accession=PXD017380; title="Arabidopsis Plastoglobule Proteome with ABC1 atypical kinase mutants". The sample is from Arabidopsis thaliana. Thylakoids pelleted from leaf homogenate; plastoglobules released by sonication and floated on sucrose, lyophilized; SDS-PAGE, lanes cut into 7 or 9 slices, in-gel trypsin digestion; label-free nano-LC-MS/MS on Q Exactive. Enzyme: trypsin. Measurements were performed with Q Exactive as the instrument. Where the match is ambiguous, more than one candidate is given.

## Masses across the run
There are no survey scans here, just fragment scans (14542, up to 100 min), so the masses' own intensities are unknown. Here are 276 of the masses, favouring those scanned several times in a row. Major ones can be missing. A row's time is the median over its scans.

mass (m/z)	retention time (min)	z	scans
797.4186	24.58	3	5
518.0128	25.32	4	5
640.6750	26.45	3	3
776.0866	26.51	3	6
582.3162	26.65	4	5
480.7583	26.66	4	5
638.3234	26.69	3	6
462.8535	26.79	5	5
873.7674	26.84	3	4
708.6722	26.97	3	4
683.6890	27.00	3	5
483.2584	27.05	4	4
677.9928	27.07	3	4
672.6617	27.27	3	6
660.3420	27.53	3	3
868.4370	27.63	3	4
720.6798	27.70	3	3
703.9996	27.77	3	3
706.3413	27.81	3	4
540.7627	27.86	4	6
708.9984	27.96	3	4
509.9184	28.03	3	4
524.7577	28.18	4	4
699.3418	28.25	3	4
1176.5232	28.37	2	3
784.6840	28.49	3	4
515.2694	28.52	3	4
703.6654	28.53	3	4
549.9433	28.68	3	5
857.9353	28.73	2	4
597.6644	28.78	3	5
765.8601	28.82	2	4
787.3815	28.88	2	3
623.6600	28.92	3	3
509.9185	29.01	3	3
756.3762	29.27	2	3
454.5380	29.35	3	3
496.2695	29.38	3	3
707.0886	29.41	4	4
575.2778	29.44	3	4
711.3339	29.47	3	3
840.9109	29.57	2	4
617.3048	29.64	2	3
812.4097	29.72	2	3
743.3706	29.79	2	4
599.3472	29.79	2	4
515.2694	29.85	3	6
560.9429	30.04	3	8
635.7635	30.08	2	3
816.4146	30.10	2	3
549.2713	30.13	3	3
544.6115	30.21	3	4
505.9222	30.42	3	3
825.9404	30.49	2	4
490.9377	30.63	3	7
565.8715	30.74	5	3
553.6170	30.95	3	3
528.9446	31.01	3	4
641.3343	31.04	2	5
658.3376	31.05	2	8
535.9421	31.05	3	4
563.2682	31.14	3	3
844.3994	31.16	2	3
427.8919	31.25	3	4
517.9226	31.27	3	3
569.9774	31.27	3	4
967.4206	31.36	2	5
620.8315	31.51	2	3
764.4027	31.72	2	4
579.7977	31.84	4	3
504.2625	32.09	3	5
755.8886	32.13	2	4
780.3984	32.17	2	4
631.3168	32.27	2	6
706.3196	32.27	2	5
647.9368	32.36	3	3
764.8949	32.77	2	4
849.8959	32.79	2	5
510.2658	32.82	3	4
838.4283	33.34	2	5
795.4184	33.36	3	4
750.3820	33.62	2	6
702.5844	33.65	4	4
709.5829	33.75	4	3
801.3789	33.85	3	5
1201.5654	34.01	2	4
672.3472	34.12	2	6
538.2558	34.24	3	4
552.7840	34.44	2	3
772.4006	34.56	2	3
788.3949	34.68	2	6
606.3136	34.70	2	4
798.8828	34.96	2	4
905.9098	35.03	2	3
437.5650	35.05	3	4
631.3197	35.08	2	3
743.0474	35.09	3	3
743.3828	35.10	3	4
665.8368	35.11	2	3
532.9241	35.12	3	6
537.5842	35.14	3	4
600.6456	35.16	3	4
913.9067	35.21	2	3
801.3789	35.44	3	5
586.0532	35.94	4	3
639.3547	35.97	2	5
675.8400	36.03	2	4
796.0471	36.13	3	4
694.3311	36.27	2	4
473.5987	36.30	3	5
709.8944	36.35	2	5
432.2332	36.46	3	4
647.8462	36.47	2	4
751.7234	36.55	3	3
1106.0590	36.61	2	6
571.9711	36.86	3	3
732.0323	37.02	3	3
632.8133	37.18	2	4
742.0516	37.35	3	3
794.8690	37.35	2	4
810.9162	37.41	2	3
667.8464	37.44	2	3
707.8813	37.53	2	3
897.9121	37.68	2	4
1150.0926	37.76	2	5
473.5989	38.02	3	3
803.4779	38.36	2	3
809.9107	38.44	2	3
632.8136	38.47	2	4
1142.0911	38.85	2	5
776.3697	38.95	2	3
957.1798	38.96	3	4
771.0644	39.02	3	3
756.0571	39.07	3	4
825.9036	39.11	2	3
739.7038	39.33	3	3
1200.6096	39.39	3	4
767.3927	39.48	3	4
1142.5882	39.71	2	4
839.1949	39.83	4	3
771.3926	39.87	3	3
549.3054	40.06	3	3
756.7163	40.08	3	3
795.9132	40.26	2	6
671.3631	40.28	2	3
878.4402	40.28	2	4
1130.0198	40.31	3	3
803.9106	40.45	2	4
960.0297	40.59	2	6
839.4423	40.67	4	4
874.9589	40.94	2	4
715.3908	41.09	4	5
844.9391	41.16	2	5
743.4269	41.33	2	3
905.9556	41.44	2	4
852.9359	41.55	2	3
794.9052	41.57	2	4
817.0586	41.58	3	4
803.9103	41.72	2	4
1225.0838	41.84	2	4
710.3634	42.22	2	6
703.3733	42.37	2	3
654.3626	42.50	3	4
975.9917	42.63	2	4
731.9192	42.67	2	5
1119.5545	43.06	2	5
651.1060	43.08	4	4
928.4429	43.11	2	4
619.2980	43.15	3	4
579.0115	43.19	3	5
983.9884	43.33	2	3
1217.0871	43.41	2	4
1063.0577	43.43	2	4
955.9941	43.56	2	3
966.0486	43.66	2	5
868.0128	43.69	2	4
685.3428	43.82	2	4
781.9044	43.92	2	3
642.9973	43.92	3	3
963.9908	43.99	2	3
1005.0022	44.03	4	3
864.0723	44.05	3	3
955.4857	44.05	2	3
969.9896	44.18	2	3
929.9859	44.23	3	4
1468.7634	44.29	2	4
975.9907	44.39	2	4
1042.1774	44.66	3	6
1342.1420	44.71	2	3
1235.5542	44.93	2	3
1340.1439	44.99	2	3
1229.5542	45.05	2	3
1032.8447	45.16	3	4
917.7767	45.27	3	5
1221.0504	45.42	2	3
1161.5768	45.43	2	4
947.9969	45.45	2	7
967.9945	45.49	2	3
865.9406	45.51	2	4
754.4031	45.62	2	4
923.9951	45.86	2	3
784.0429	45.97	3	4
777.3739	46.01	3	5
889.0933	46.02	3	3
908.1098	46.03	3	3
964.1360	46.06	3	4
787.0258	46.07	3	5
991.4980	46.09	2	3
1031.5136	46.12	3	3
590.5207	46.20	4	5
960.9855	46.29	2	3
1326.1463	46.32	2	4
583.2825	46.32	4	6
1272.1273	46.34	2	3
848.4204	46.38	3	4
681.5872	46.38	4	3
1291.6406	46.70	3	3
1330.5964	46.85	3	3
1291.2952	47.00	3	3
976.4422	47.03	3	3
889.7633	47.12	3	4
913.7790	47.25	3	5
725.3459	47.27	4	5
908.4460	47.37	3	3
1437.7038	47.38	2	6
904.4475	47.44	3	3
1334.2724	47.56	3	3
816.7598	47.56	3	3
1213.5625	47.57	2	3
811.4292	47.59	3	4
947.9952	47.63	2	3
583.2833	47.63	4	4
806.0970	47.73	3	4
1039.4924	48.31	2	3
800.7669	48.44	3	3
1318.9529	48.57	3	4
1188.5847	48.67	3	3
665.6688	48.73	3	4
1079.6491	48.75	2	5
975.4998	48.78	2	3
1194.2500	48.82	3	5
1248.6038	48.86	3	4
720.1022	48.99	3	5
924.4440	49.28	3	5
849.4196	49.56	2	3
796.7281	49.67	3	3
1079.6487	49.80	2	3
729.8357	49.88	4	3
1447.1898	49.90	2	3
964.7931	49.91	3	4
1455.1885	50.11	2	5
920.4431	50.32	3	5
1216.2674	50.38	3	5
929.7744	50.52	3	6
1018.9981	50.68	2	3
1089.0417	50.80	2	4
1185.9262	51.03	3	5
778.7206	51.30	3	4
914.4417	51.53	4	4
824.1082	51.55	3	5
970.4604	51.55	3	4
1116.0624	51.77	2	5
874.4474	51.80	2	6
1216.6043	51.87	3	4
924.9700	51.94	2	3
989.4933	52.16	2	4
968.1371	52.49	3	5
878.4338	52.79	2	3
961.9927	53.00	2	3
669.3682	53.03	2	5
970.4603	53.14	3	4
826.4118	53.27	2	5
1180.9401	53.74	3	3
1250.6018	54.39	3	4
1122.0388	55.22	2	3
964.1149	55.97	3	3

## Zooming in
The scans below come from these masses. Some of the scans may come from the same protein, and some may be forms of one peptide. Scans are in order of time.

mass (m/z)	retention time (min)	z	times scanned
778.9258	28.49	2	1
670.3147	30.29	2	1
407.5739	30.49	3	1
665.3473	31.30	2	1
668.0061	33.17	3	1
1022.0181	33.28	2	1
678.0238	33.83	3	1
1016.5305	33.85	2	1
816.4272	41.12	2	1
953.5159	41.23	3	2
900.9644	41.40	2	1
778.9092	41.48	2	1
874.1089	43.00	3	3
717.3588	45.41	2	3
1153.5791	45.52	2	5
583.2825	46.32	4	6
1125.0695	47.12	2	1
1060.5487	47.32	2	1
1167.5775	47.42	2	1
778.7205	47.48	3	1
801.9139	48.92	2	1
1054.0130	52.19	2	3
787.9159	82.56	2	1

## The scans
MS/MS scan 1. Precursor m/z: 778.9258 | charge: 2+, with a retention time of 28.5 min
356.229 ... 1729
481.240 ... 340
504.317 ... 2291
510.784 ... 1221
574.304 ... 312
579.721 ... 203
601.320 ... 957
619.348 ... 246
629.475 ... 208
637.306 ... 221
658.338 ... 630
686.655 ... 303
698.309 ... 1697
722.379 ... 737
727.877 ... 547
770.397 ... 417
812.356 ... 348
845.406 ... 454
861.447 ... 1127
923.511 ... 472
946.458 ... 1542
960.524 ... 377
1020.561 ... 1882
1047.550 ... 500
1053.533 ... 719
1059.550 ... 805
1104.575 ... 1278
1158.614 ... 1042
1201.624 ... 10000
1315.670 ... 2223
Peaks accounted for:
504.317	y4
619.348	y5
861.447	y7
960.524	y8
1047.550	y9
1104.575	y10
1201.624	y11
601.320	y11^2+
1315.670	y12
658.338	y12^2+
722.379	y13^2+
356.229	b3
1053.533	b10
Leading candidate: IKNPGSVNQDPIFK 99%

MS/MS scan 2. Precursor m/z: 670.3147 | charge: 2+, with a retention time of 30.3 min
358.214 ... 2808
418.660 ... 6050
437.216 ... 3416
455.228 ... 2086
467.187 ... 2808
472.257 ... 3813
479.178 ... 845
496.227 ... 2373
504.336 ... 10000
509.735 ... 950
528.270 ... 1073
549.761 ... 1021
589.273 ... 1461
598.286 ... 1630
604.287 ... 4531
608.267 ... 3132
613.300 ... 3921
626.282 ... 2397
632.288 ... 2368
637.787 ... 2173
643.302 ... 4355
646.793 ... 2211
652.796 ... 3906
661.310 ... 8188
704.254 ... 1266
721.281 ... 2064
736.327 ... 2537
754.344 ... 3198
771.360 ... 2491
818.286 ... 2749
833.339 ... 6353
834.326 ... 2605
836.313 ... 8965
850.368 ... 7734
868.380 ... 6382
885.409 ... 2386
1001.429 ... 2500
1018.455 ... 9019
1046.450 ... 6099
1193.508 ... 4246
Peaks accounted for:
643.302	y5
771.360	y6
885.409	y7
613.300	y11^2+
455.228	b5
836.313	b8
1046.450	b10
1193.508	b11
626.282	y5-NH3
754.344	y6-NH3
868.380	y7-NH3
604.287	y11-H2O^2+
437.216	b5-H2O
818.286	b8-H2O
1018.455	a10
661.310	precursor-H2O^2+
358.214	internal-PIF
Leading candidate: NPGSVNQDPIFK and an aluminium ion in place of three protons (+23.958 Da), position not fixed by the fragments 90%

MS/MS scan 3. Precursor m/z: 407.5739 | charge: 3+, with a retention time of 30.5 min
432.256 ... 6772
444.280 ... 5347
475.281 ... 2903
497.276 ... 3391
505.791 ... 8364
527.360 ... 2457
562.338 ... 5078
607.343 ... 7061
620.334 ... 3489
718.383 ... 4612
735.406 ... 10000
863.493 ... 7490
Peaks accounted for:
444.280	y4
607.343	y5
735.406	y6
863.493	y7
432.256	y7^2+
505.791	y8^2+
562.338	y9^2+
718.383	y6-NH3
497.276	y8-NH3^2+
Leading candidate: PIFKQYSLPK 99%

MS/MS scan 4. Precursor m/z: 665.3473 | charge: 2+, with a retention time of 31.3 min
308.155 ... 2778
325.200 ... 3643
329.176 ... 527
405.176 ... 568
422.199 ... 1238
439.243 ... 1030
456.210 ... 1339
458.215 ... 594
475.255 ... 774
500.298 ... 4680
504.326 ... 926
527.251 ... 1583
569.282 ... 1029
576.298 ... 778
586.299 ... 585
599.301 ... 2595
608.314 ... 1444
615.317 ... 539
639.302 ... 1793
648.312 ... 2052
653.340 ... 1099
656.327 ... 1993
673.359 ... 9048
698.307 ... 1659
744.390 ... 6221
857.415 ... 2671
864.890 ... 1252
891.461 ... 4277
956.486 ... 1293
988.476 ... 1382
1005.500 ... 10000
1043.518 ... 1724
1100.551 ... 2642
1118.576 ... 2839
Peaks accounted for:
475.255	y4
576.298	y5
673.359	y6
744.390	y7
891.461	y8
1005.500	y9
1118.576	y10
608.314	y11^2+
586.299	b5
329.176	y3-H2O
458.215	y4-NH3
988.476	y9-NH3
308.155	b3-NH3
422.199	b4-NH3
569.282	b5-NH3
656.327	precursor-H2O^2+
456.210	internal-PTQE
Leading candidate: NPLNFAPTQEAK 99%

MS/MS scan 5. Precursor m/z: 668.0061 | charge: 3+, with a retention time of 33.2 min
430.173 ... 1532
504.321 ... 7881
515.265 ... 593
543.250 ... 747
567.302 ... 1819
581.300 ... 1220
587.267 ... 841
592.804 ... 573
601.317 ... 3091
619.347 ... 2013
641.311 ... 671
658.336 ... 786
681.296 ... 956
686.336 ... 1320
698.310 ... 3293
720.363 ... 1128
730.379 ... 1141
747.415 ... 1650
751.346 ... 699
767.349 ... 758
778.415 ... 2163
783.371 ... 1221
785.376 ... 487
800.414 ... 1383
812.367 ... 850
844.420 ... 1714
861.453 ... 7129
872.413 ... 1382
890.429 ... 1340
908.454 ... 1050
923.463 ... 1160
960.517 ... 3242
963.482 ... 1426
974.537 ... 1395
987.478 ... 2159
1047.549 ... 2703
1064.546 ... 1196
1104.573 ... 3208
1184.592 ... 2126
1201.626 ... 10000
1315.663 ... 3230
Peaks accounted for: none
Leading candidate: no reliable match

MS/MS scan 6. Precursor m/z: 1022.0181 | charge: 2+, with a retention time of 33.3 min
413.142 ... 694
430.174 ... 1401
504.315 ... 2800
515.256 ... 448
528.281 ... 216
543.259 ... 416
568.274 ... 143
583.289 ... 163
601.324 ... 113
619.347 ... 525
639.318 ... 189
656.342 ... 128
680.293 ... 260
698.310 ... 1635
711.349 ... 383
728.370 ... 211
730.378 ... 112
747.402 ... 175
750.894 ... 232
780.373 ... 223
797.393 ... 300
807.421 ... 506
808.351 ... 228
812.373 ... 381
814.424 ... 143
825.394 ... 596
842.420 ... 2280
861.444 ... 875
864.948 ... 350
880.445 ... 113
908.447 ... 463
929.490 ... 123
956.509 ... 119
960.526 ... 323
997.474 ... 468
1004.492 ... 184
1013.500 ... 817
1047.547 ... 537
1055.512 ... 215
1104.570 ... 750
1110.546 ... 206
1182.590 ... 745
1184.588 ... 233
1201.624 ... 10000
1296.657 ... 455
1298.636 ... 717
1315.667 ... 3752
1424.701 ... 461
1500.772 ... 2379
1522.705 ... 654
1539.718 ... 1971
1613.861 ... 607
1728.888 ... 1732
Against scan 1, the neutral mass is about 486.18 Da heavier. The peaks in common include scan 1's y5, y7, y8, y9, y10, y11, y11^2+ and y12. Moved by the same mass: scan 1's b3 to 842.420 (b6 here), b10 to 1539.718 (b13 here).
Peaks accounted for:
504.315	y4
619.347	y5
747.402	y6
861.444	y7
960.526	y8
1047.547	y9
1104.570	y10
1201.624	y11
601.324	y11^2+
1315.667	y12
1500.772	y13
750.894	y13^2+
1613.861	y14
807.421	y14^2+
1728.888	y15
864.948	y15^2+
430.174	b3
543.259	b4
728.370	b5
842.420	b6
1182.590	b10
1296.657	b11
1424.701	b12
1539.718	b13
730.378	y6-NH3
1184.588	y11-NH3
1298.636	y12-NH3
413.142	b3-NH3
711.349	b5-NH3
825.394	b6-NH3
583.289	b10-NH3^2+
1522.705	b13-NH3
814.424	a6
1013.500	precursor-NH3^2+
528.281	internal-DIK(+57.02)N
Leading candidate: WQDIK(+57.02)NPGSVNQDPIFK 90%

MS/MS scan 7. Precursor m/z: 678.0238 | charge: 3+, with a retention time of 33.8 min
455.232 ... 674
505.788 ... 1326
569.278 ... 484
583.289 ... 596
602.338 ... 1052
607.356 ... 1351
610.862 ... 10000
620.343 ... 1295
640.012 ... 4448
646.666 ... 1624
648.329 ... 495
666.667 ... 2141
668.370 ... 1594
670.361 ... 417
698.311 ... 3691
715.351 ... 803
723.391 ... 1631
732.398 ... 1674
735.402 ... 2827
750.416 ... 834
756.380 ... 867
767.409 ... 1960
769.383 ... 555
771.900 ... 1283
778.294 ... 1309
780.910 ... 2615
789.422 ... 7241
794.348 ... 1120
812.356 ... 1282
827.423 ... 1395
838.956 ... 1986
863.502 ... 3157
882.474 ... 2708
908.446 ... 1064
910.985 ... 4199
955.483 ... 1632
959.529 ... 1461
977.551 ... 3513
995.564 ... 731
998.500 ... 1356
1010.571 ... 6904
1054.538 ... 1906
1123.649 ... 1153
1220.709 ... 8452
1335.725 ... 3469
Against scan 3, this peptide measures about 811.35 Da heavier. Recurring here: scan 3's y5, y6, y7 and y8^2+.
Peaks accounted for:
607.356	y5
735.402	y6
863.502	y7
1010.571	y8
505.788	y8^2+
1123.649	y9
1220.709	y10
610.862	y10^2+
1335.725	y11
668.370	y11^2+
732.398	y12^2+
789.422	y13^2+
838.956	y14^2+
882.474	y15^2+
910.985	y16^2+
640.012	y17^3+
455.232	b5
569.278	b6
812.356	b8
602.338	y10-NH3^2+
723.391	y12-H2O^2+
780.910	y13-NH3^2+
794.348	b8-H2O
583.289	internal-PGSVNQ
Leading candidate: NPGSVNQDPIFKQYSLPK 99%

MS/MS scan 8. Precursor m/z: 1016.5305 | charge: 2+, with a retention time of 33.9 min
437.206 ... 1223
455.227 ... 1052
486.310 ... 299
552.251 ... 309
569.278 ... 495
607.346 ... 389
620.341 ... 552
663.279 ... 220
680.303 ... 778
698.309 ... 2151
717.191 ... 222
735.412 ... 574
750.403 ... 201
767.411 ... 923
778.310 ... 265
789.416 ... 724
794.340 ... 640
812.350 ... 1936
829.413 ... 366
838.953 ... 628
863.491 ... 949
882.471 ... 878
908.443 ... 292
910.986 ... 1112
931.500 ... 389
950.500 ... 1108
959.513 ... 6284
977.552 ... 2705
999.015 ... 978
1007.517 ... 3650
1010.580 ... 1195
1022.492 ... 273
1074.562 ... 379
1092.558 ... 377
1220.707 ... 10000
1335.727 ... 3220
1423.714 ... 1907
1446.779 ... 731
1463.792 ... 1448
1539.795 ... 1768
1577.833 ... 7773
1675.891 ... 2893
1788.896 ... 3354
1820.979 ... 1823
Same neutral mass as scan 7, in a different charge state and at about the same time. The peaks in common include scan 7's y7, y8, y10, y11, y13^2+, y14^2+, y15^2+ and y16^2+.
Peaks accounted for:
607.346	y5
735.412	y6
863.491	y7
1010.580	y8
1220.707	y10
1335.727	y11
1463.792	y12
1577.833	y13
789.416	y13^2+
838.953	y14^2+
882.471	y15^2+
1820.979	y16
910.986	y16^2+
959.513	y17^2+
455.227	b5
569.278	b6
812.350	b8
1022.492	b10
1788.896	b16
1446.779	y12-NH3
950.500	y17-H2O^2+
437.206	b5-H2O
552.251	b6-NH3
680.303	b7-NH3
794.340	b8-H2O
829.413	b15-H2O^2+
1007.517	precursor-H2O^2+
486.310	internal-PIFK
Leading candidate: NPGSVNQDPIFKQYSLPK 99%

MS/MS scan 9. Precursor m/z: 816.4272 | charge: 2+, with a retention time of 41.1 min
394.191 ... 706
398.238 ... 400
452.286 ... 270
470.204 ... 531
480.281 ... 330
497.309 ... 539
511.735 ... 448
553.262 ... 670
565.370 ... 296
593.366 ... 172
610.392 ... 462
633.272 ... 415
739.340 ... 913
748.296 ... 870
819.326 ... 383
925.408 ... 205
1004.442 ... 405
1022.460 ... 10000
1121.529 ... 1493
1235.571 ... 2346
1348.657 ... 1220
Peaks accounted for:
553.262	y5
739.340	y6
925.408	y7
1022.460	y8
511.735	y8^2+
1121.529	y9
1235.571	y10
1348.657	y11
610.392	b6
1004.442	y8-H2O
593.366	b6-NH3
398.238	internal-GIIN
470.204	internal-PE(+57.02)W
633.272	internal-PE(+57.02)WY
748.296	internal-PE(+57.02)WYD
Leading candidate: IGIINVPE(+57.02)WYDAGK 90%

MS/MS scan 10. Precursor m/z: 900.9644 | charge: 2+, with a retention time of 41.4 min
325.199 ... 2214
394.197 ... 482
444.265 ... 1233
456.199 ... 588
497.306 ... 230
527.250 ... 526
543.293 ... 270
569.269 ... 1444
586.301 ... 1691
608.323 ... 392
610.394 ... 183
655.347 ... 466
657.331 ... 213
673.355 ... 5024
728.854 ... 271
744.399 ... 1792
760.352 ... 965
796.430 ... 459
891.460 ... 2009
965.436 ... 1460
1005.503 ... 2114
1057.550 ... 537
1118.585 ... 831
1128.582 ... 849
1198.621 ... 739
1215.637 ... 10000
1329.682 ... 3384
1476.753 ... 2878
Relative to scan 4, this peptide measures about 471.23 Da heavier. Recurring here: scan 4's y6, y7, y8, y9, y10 and y11^2+. Moved by the same mass: scan 4's b5 to 1057.550 (b10 here).
Peaks accounted for:
673.355	y6
744.399	y7
891.460	y8
1005.503	y9
1118.585	y10
1215.637	y11
608.323	y11^2+
1329.682	y12
1476.753	y13
586.301	b6
796.430	b8
1057.550	b10
1128.582	b11
655.347	y6-H2O
1198.621	y11-NH3
569.269	b6-NH3
527.250	internal-PTQEA
543.293	internal-PLNFA
Leading candidate: PGGIFNPLNFAPTQEAK 90%

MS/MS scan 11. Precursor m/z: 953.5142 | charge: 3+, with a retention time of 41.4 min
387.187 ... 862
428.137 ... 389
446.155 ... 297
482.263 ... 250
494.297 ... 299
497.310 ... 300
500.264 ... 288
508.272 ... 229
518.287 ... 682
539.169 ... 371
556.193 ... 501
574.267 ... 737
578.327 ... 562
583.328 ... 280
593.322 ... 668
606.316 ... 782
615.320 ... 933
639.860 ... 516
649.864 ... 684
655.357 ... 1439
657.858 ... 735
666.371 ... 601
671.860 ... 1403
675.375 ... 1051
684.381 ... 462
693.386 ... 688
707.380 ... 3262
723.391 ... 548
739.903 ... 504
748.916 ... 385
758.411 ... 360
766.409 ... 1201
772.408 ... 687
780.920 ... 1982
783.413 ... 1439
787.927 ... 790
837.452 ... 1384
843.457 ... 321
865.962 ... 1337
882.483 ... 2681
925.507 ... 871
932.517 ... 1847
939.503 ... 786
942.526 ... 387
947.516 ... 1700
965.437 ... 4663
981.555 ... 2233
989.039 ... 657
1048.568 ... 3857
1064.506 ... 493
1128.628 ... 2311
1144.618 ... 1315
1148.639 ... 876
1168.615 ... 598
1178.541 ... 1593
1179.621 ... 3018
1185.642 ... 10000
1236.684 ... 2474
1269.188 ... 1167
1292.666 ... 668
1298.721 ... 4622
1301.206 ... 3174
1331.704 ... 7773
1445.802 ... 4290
Peaks accounted for:
518.287	y5
655.357	y6
783.413	y7
882.483	y8
981.555	y9
1128.628	y10
1185.642	y11
593.322	y11^2+
1298.721	y12
649.864	y12^2+
1445.802	y13
723.391	y13^2+
1144.618	y21^2+
1236.684	y23^2+
1301.206	y24^2+
387.187	b3
500.264	b4
615.320	b11^2+
671.860	b12^2+
707.380	b13^2+
780.920	b14^2+
837.452	b15^2+
865.962	b16^2+
939.503	b17^2+
989.039	b18^2+
1168.615	y11-NH3
1292.666	y24-NH3^2+
482.263	b4-H2O
606.316	b11-H2O^2+
772.408	b14-NH3^2+
1269.188	b23-NH3^2+
947.516	precursor-H2O^3+
Leading candidate: EKELANGRLAM(+15.99)LAFLGFVVQHNVTGK 99%

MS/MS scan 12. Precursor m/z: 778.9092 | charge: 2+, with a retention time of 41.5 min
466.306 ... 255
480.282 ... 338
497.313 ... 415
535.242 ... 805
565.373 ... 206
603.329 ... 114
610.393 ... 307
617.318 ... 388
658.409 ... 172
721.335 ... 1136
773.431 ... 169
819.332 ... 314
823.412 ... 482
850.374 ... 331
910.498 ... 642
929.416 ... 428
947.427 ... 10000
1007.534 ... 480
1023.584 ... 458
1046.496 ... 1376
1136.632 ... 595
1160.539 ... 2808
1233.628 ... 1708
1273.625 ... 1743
Compared with scan 9, the neutral mass is about 75.04 Da lighter. The peaks in common include that scan's b6. Moved by the same mass: scan 9's y7 to 850.374, y8 to 947.427, y9 to 1046.496, y10 to 1160.539, y11 to 1273.625.
Peaks accounted for:
721.335	y6
850.374	y7
947.427	y8
1046.496	y9
1160.539	y10
1273.625	y11
610.393	b6
929.416	y8-H2O
Leading candidate: IGIINVPEWYD(-18.01)AGK 85%

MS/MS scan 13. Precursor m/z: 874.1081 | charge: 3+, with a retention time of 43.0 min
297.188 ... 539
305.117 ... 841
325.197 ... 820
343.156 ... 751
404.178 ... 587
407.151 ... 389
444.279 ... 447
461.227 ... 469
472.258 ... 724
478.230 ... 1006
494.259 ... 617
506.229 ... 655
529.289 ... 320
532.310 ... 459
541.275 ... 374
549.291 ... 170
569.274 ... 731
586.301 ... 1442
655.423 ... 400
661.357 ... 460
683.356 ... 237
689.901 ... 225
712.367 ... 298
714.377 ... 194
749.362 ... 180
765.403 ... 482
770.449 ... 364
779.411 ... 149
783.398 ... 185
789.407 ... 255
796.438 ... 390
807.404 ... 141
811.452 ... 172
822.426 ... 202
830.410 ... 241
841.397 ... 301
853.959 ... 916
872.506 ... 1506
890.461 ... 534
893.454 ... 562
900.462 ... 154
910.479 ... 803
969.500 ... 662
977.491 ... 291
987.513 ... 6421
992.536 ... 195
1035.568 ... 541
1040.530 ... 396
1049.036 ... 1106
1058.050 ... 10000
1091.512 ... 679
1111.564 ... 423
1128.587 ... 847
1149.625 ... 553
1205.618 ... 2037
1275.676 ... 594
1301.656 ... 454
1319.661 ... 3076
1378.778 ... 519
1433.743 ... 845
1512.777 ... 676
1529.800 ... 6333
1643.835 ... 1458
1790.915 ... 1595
Peaks accounted for:
532.310	y4
661.357	y5
789.407	y6
890.461	y7
987.513	y8
494.259	y8^2+
1205.618	y10
1319.661	y11
1529.800	y13
765.403	y13^2+
1643.835	y14
822.426	y14^2+
1790.915	y15
1058.050	y19^2+
506.229	b5
830.410	b9
1091.512	b11
1301.656	b13
969.500	y8-H2O
1040.530	y9-H2O
1512.777	y13-NH3
1049.036	y19-H2O^2+
478.230	a5
472.258	internal-IFNP
586.301	internal-PGGIFN
712.367	internal-PTQEAK(+57.02)
Leading candidate: GEVGYPGGIFNPLNFAPTQEAK(+57.02)EK 60%; else GEVGYPGGIFNPLNFAPTQEAKE(+57.02)K 10%; else GEVGYPGGIFNPLNFAPTQEAKEK(+57.02) 5%

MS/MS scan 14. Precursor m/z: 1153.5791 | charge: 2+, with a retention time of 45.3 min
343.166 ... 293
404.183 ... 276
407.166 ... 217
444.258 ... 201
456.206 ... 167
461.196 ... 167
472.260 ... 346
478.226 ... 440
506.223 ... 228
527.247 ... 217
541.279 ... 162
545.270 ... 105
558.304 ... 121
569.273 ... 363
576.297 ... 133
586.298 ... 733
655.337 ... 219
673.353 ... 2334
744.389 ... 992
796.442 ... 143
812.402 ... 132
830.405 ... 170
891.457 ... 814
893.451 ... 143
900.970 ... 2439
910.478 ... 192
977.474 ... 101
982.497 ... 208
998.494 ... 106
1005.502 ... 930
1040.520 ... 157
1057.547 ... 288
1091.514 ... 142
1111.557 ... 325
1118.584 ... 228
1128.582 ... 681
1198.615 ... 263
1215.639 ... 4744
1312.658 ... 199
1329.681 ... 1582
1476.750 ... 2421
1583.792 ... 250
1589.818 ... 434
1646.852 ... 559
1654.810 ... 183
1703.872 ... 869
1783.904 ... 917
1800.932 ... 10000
Compared with scan 10, this peptide measures about 505.23 Da heavier. Shared peaks include that scan's y6, y7, y8, y9, y10, y11, y12 and y13. Moved by the same mass: scan 10's b6 to 1091.514 (b11 here).
Peaks accounted for:
576.297	y5
673.353	y6
744.389	y7
891.457	y8
1005.502	y9
1118.584	y10
1215.639	y11
1329.681	y12
1476.750	y13
1589.818	y14
1646.852	y15
1703.872	y16
1800.932	y17
900.970	y17^2+
982.497	y18^2+
343.166	b4
506.223	b5
830.405	b9
977.474	b10
1091.514	b11
655.337	y6-H2O
1198.615	y11-NH3
1312.658	y12-NH3
1783.904	y17-NH3
812.402	b9-H2O
456.206	internal-PTQE
527.247	internal-PTQEA
586.298	internal-PGGIFN
Leading candidate: GEVGYPGGIFNPLNFAPTQEAK 99%

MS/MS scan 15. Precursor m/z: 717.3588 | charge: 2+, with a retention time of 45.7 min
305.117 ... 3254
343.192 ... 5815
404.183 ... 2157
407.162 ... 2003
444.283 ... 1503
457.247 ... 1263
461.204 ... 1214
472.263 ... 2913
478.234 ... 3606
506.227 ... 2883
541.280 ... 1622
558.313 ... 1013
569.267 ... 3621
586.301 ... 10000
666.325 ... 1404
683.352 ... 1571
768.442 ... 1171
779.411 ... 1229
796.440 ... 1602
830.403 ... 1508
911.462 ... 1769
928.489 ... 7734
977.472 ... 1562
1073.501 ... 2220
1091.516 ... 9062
Compared with scan 14, the neutral mass is about 872.44 Da lighter. Shared peaks include that scan's b5, b9, b10 and b11. Moved by the same mass: scan 14's y17 to 928.489 (y9 here).
Peaks accounted for:
928.489	y9
506.227	b5
830.403	b9
977.472	b10
1091.516	b11
911.462	y9-NH3
1073.501	b11-H2O
586.301	internal-PGGIFN
Leading candidate: GEVGYPGGIFNPLN 90%

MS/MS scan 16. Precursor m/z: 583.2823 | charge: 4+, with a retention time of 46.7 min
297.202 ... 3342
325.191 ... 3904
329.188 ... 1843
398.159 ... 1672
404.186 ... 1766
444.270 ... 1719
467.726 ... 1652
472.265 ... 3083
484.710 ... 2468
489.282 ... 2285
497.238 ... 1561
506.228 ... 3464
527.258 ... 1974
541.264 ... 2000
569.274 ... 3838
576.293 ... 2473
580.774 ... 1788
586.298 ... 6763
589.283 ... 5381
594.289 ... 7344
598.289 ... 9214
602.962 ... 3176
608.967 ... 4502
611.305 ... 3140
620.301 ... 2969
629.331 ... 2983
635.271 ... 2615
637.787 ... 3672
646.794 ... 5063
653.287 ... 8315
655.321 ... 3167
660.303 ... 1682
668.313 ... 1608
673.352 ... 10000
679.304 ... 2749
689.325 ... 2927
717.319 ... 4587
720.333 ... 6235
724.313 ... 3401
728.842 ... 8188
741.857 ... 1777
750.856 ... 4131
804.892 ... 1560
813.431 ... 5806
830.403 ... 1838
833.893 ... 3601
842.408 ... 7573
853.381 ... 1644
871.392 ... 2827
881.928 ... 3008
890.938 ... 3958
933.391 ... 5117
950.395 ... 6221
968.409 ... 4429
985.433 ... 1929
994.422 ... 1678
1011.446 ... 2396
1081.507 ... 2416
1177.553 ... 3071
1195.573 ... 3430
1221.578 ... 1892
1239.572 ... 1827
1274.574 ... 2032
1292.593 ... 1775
Peaks accounted for: none
Leading candidate: no reliable match

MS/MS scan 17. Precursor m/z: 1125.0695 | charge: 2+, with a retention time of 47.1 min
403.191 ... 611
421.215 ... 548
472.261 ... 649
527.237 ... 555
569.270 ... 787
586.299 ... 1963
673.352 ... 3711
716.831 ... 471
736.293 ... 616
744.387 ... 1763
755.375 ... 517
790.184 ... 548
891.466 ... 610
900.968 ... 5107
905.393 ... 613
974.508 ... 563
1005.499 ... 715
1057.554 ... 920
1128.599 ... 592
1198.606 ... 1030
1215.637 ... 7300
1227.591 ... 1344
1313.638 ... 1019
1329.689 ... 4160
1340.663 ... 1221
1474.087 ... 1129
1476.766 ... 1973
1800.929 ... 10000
Relative to scan 14, this peptide measures about 57.02 Da lighter. Shared peaks include scan 14's y6, y7, y8, y9, y11, y12, y17 and y17^2+.
Peaks accounted for:
673.352	y6
744.387	y7
891.466	y8
1005.499	y9
1215.637	y11
1329.689	y12
1800.929	y17
900.968	y17^2+
1198.606	y11-NH3
755.375	b8-H2O
1340.663	b13-H2O
586.299	internal-PGGIFN
Leading candidate: EVGYPGGIFNPLNFAPTQEAK 90%

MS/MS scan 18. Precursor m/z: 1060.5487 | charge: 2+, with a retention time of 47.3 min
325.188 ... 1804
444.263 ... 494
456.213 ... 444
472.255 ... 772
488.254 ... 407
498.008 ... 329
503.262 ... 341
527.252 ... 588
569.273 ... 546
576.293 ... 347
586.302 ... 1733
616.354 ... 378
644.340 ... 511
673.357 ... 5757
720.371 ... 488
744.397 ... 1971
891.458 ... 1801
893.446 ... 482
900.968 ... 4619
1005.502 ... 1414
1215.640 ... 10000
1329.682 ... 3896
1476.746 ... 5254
Relative to scan 17, the neutral mass is about 129.04 Da lighter. Recurring here: that scan's y6, y7, y8, y9, y11, y12 and y17^2+.
Peaks accounted for:
576.293	y5
673.357	y6
744.397	y7
891.458	y8
1005.502	y9
1215.640	y11
1329.682	y12
1476.746	y13
900.968	y17^2+
644.340	b7
325.188	internal-NPL
456.213	internal-PTQE
472.255	internal-IFNP
586.302	internal-PGGIFN
Leading candidate: VGYPGGIFNPLNFAPTQEAK 90%

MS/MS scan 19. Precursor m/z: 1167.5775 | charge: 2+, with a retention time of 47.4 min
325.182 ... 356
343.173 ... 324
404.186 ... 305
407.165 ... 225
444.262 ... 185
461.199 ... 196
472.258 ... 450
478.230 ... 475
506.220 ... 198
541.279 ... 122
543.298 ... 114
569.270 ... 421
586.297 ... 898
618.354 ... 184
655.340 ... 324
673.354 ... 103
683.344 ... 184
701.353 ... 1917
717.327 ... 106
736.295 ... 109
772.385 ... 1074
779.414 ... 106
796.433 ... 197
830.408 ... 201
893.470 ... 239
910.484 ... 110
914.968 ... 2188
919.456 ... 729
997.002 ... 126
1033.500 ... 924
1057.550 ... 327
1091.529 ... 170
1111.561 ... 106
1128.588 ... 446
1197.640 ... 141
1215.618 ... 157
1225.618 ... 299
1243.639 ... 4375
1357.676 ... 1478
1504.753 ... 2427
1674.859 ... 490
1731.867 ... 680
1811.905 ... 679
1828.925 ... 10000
Against scan 14, this peptide measures about 28.00 Da heavier. Shared peaks include scan 14's b5, b9 and b11. Moved by the same mass: that scan's y6 to 701.353, y7 to 772.385, y8 to 919.456, y9 to 1033.500, y11 to 1243.639.
Peaks accounted for:
701.353	y6
772.385	y7
919.456	y8
1033.500	y9
1243.639	y11
1357.676	y12
1504.753	y13
1674.859	y15
1731.867	y16
1828.925	y17
914.968	y17^2+
506.220	b5
717.327	b8
830.408	b9
1091.529	b11
683.344	y6-H2O
1128.588	y10-H2O
1225.618	y11-H2O
1811.905	y17-NH3
478.230	a5
472.258	internal-IFNP
543.298	internal-PLNFA
586.297	internal-PGGIFN
Leading candidate: GEVGYPGGIFNPLNFAPT(+27.99)QEAK 80%

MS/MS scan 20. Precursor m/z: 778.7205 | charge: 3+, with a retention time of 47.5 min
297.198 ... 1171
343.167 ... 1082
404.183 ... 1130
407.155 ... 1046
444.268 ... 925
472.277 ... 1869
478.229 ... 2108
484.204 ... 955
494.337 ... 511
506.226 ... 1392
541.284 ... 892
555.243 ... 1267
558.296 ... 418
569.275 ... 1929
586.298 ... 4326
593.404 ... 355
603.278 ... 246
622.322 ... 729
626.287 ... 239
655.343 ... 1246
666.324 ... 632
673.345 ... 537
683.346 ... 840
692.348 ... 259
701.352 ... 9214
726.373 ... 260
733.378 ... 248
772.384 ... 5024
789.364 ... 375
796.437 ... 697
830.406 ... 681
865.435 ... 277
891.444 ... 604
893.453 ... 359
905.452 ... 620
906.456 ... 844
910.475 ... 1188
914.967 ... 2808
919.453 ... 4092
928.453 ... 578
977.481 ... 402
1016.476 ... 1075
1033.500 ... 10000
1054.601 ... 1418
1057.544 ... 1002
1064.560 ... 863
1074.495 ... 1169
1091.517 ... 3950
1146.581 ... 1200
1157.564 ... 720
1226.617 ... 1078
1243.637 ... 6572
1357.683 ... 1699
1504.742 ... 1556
Relative to scan 14, this peptide measures about 28.00 Da heavier. The peaks in common include scan 14's b4, b5, b9, b10 and b11. Shifted by that mass: that scan's y6 to 701.352, y7 to 772.384, y8 to 919.453, y9 to 1033.500, y10 to 1146.581.
Peaks accounted for:
701.352	y6
772.384	y7
919.453	y8
1033.500	y9
1146.581	y10
1243.637	y11
622.322	y11^2+
1357.683	y12
1504.742	y13
914.967	y17^2+
343.167	b4
506.226	b5
603.278	b6
830.406	b9
977.481	b10
1091.517	b11
1016.476	y9-NH3
1226.617	y11-NH3
906.456	y17-NH3^2+
1074.495	b11-NH3
478.229	a5
484.204	internal-PT(+27.99)QE
555.243	internal-PT(+27.99)QEA
586.298	internal-PGGIFN
Leading candidate: GEVGYPGGIFNPLNFAPT(+27.99)QEAK 80%

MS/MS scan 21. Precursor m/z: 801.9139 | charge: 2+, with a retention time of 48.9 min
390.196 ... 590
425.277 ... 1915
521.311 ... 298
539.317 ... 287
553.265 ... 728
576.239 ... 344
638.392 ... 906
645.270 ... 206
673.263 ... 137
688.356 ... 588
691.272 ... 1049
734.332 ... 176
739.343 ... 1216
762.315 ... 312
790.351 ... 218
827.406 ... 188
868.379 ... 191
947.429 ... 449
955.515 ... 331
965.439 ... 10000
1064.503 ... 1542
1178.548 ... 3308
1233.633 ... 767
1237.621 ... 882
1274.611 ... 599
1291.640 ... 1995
Peaks accounted for:
390.196	y4
553.265	y5
739.343	y6
868.379	y7
965.439	y8
1064.503	y9
1178.548	y10
1291.640	y11
425.277	b4
539.317	b5
638.392	b6
947.429	y8-H2O
1274.611	y11-NH3
521.311	b5-H2O
691.272	internal-PEWYD
762.315	internal-PEWYDA
Leading candidate: (+27.99)-IGIINVPEWYDAGK 80%

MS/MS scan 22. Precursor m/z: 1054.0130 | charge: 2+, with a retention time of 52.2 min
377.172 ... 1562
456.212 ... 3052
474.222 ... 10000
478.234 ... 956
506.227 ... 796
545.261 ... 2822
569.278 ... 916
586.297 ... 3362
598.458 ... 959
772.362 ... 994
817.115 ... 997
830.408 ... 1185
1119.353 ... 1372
Relative to scan 14, this peptide measures about 199.13 Da lighter. Recurring here: that scan's b5 and b9. Shifted by that mass: that scan's y5 to 377.172 (y3 here), y6 to 474.222 (y4 here), y7 to 545.261 (y5 here).
Peaks accounted for:
377.172	y3
474.222	y4
545.261	y5
506.227	b5
830.408	b9
456.212	y4-H2O
478.234	a5
586.297	internal-PGGIFN
Leading candidate: GEVGYPGGIFNPLNFAPTQE 90%

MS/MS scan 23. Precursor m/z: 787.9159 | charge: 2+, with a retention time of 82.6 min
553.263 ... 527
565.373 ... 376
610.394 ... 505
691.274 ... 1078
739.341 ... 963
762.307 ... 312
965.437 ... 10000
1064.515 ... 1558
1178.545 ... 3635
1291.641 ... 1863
Relative to scan 9, the neutral mass is about 57.02 Da lighter. Recurring here: that scan's b6, y5 and y6. Shifted by that mass: scan 9's y8 to 965.437, y9 to 1064.515, y10 to 1178.545, y11 to 1291.641.
Peaks accounted for:
553.263	y5
739.341	y6
965.437	y8
1064.515	y9
1178.545	y10
1291.641	y11
610.394	b6
691.274	internal-PEWYD
762.307	internal-PEWYDA
Leading candidate: IGIINVPEWYDAGK 90%

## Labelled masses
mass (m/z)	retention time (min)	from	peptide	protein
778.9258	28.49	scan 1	IKNPGSVNQDPIFK	LHCA4
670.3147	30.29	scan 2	NPGSVNQDPIFK, carrying an aluminium ion in place of three protons (+23.958 Da) at an undetermined site	LHCA4
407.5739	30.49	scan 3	PIFKQYSLPK	LHCA4
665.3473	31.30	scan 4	NPLNFAPTQEAK	LHCA4
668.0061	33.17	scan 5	no label	-
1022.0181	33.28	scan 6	WQDIK(+57.02)NPGSVNQDPIFK	LHCA4
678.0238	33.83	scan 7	NPGSVNQDPIFKQYSLPK	LHCA4
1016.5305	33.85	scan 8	NPGSVNQDPIFKQYSLPK	LHCA4
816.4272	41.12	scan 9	IGIINVPE(+57.02)WYDAGK	LHCA4
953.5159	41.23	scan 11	EKELANGRLAM(+15.99)LAFLGFVVQHNVTGK	LHCA4
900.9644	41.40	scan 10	PGGIFNPLNFAPTQEAK	LHCA4
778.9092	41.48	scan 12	IGIINVPEWYD(-18.01)AGK	LHCA4
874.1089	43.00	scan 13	GEVGYPGGIFNPLNFAPTQEAK(+57.02)EK (uncertain)	LHCA4, if the peptide is right
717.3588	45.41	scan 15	GEVGYPGGIFNPLN	LHCA4
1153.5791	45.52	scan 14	GEVGYPGGIFNPLNFAPTQEAK	LHCA4
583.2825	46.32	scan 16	no label	-
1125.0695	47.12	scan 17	EVGYPGGIFNPLNFAPTQEAK	LHCA4
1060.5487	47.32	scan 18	VGYPGGIFNPLNFAPTQEAK	LHCA4
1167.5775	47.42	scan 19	GEVGYPGGIFNPLNFAPT(+27.99)QEAK (uncertain)	LHCA4, if the peptide is right
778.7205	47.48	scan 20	GEVGYPGGIFNPLNFAPT(+27.99)QEAK (uncertain)	LHCA4, if the peptide is right
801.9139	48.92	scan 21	(+27.99)-IGIINVPEWYDAGK (uncertain)	LHCA4, if the peptide is right
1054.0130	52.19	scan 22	GEVGYPGGIFNPLNFAPTQE	LHCA4
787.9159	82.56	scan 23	IGIINVPEWYDAGK	LHCA4

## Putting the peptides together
- Scans 1, 2, 3, 4, 6, 7, 8, 9, 10, 11, 12, 14, 15, 17, 18, 22 and 23: 14 peptides of Chlorophyll a-b binding protein 4, chloroplastic (LHCA4, P27521). These scans cover residues 119-132 and 158-228 of its 251 residues. Scans 13, 19, 20 and 21 may belong here too.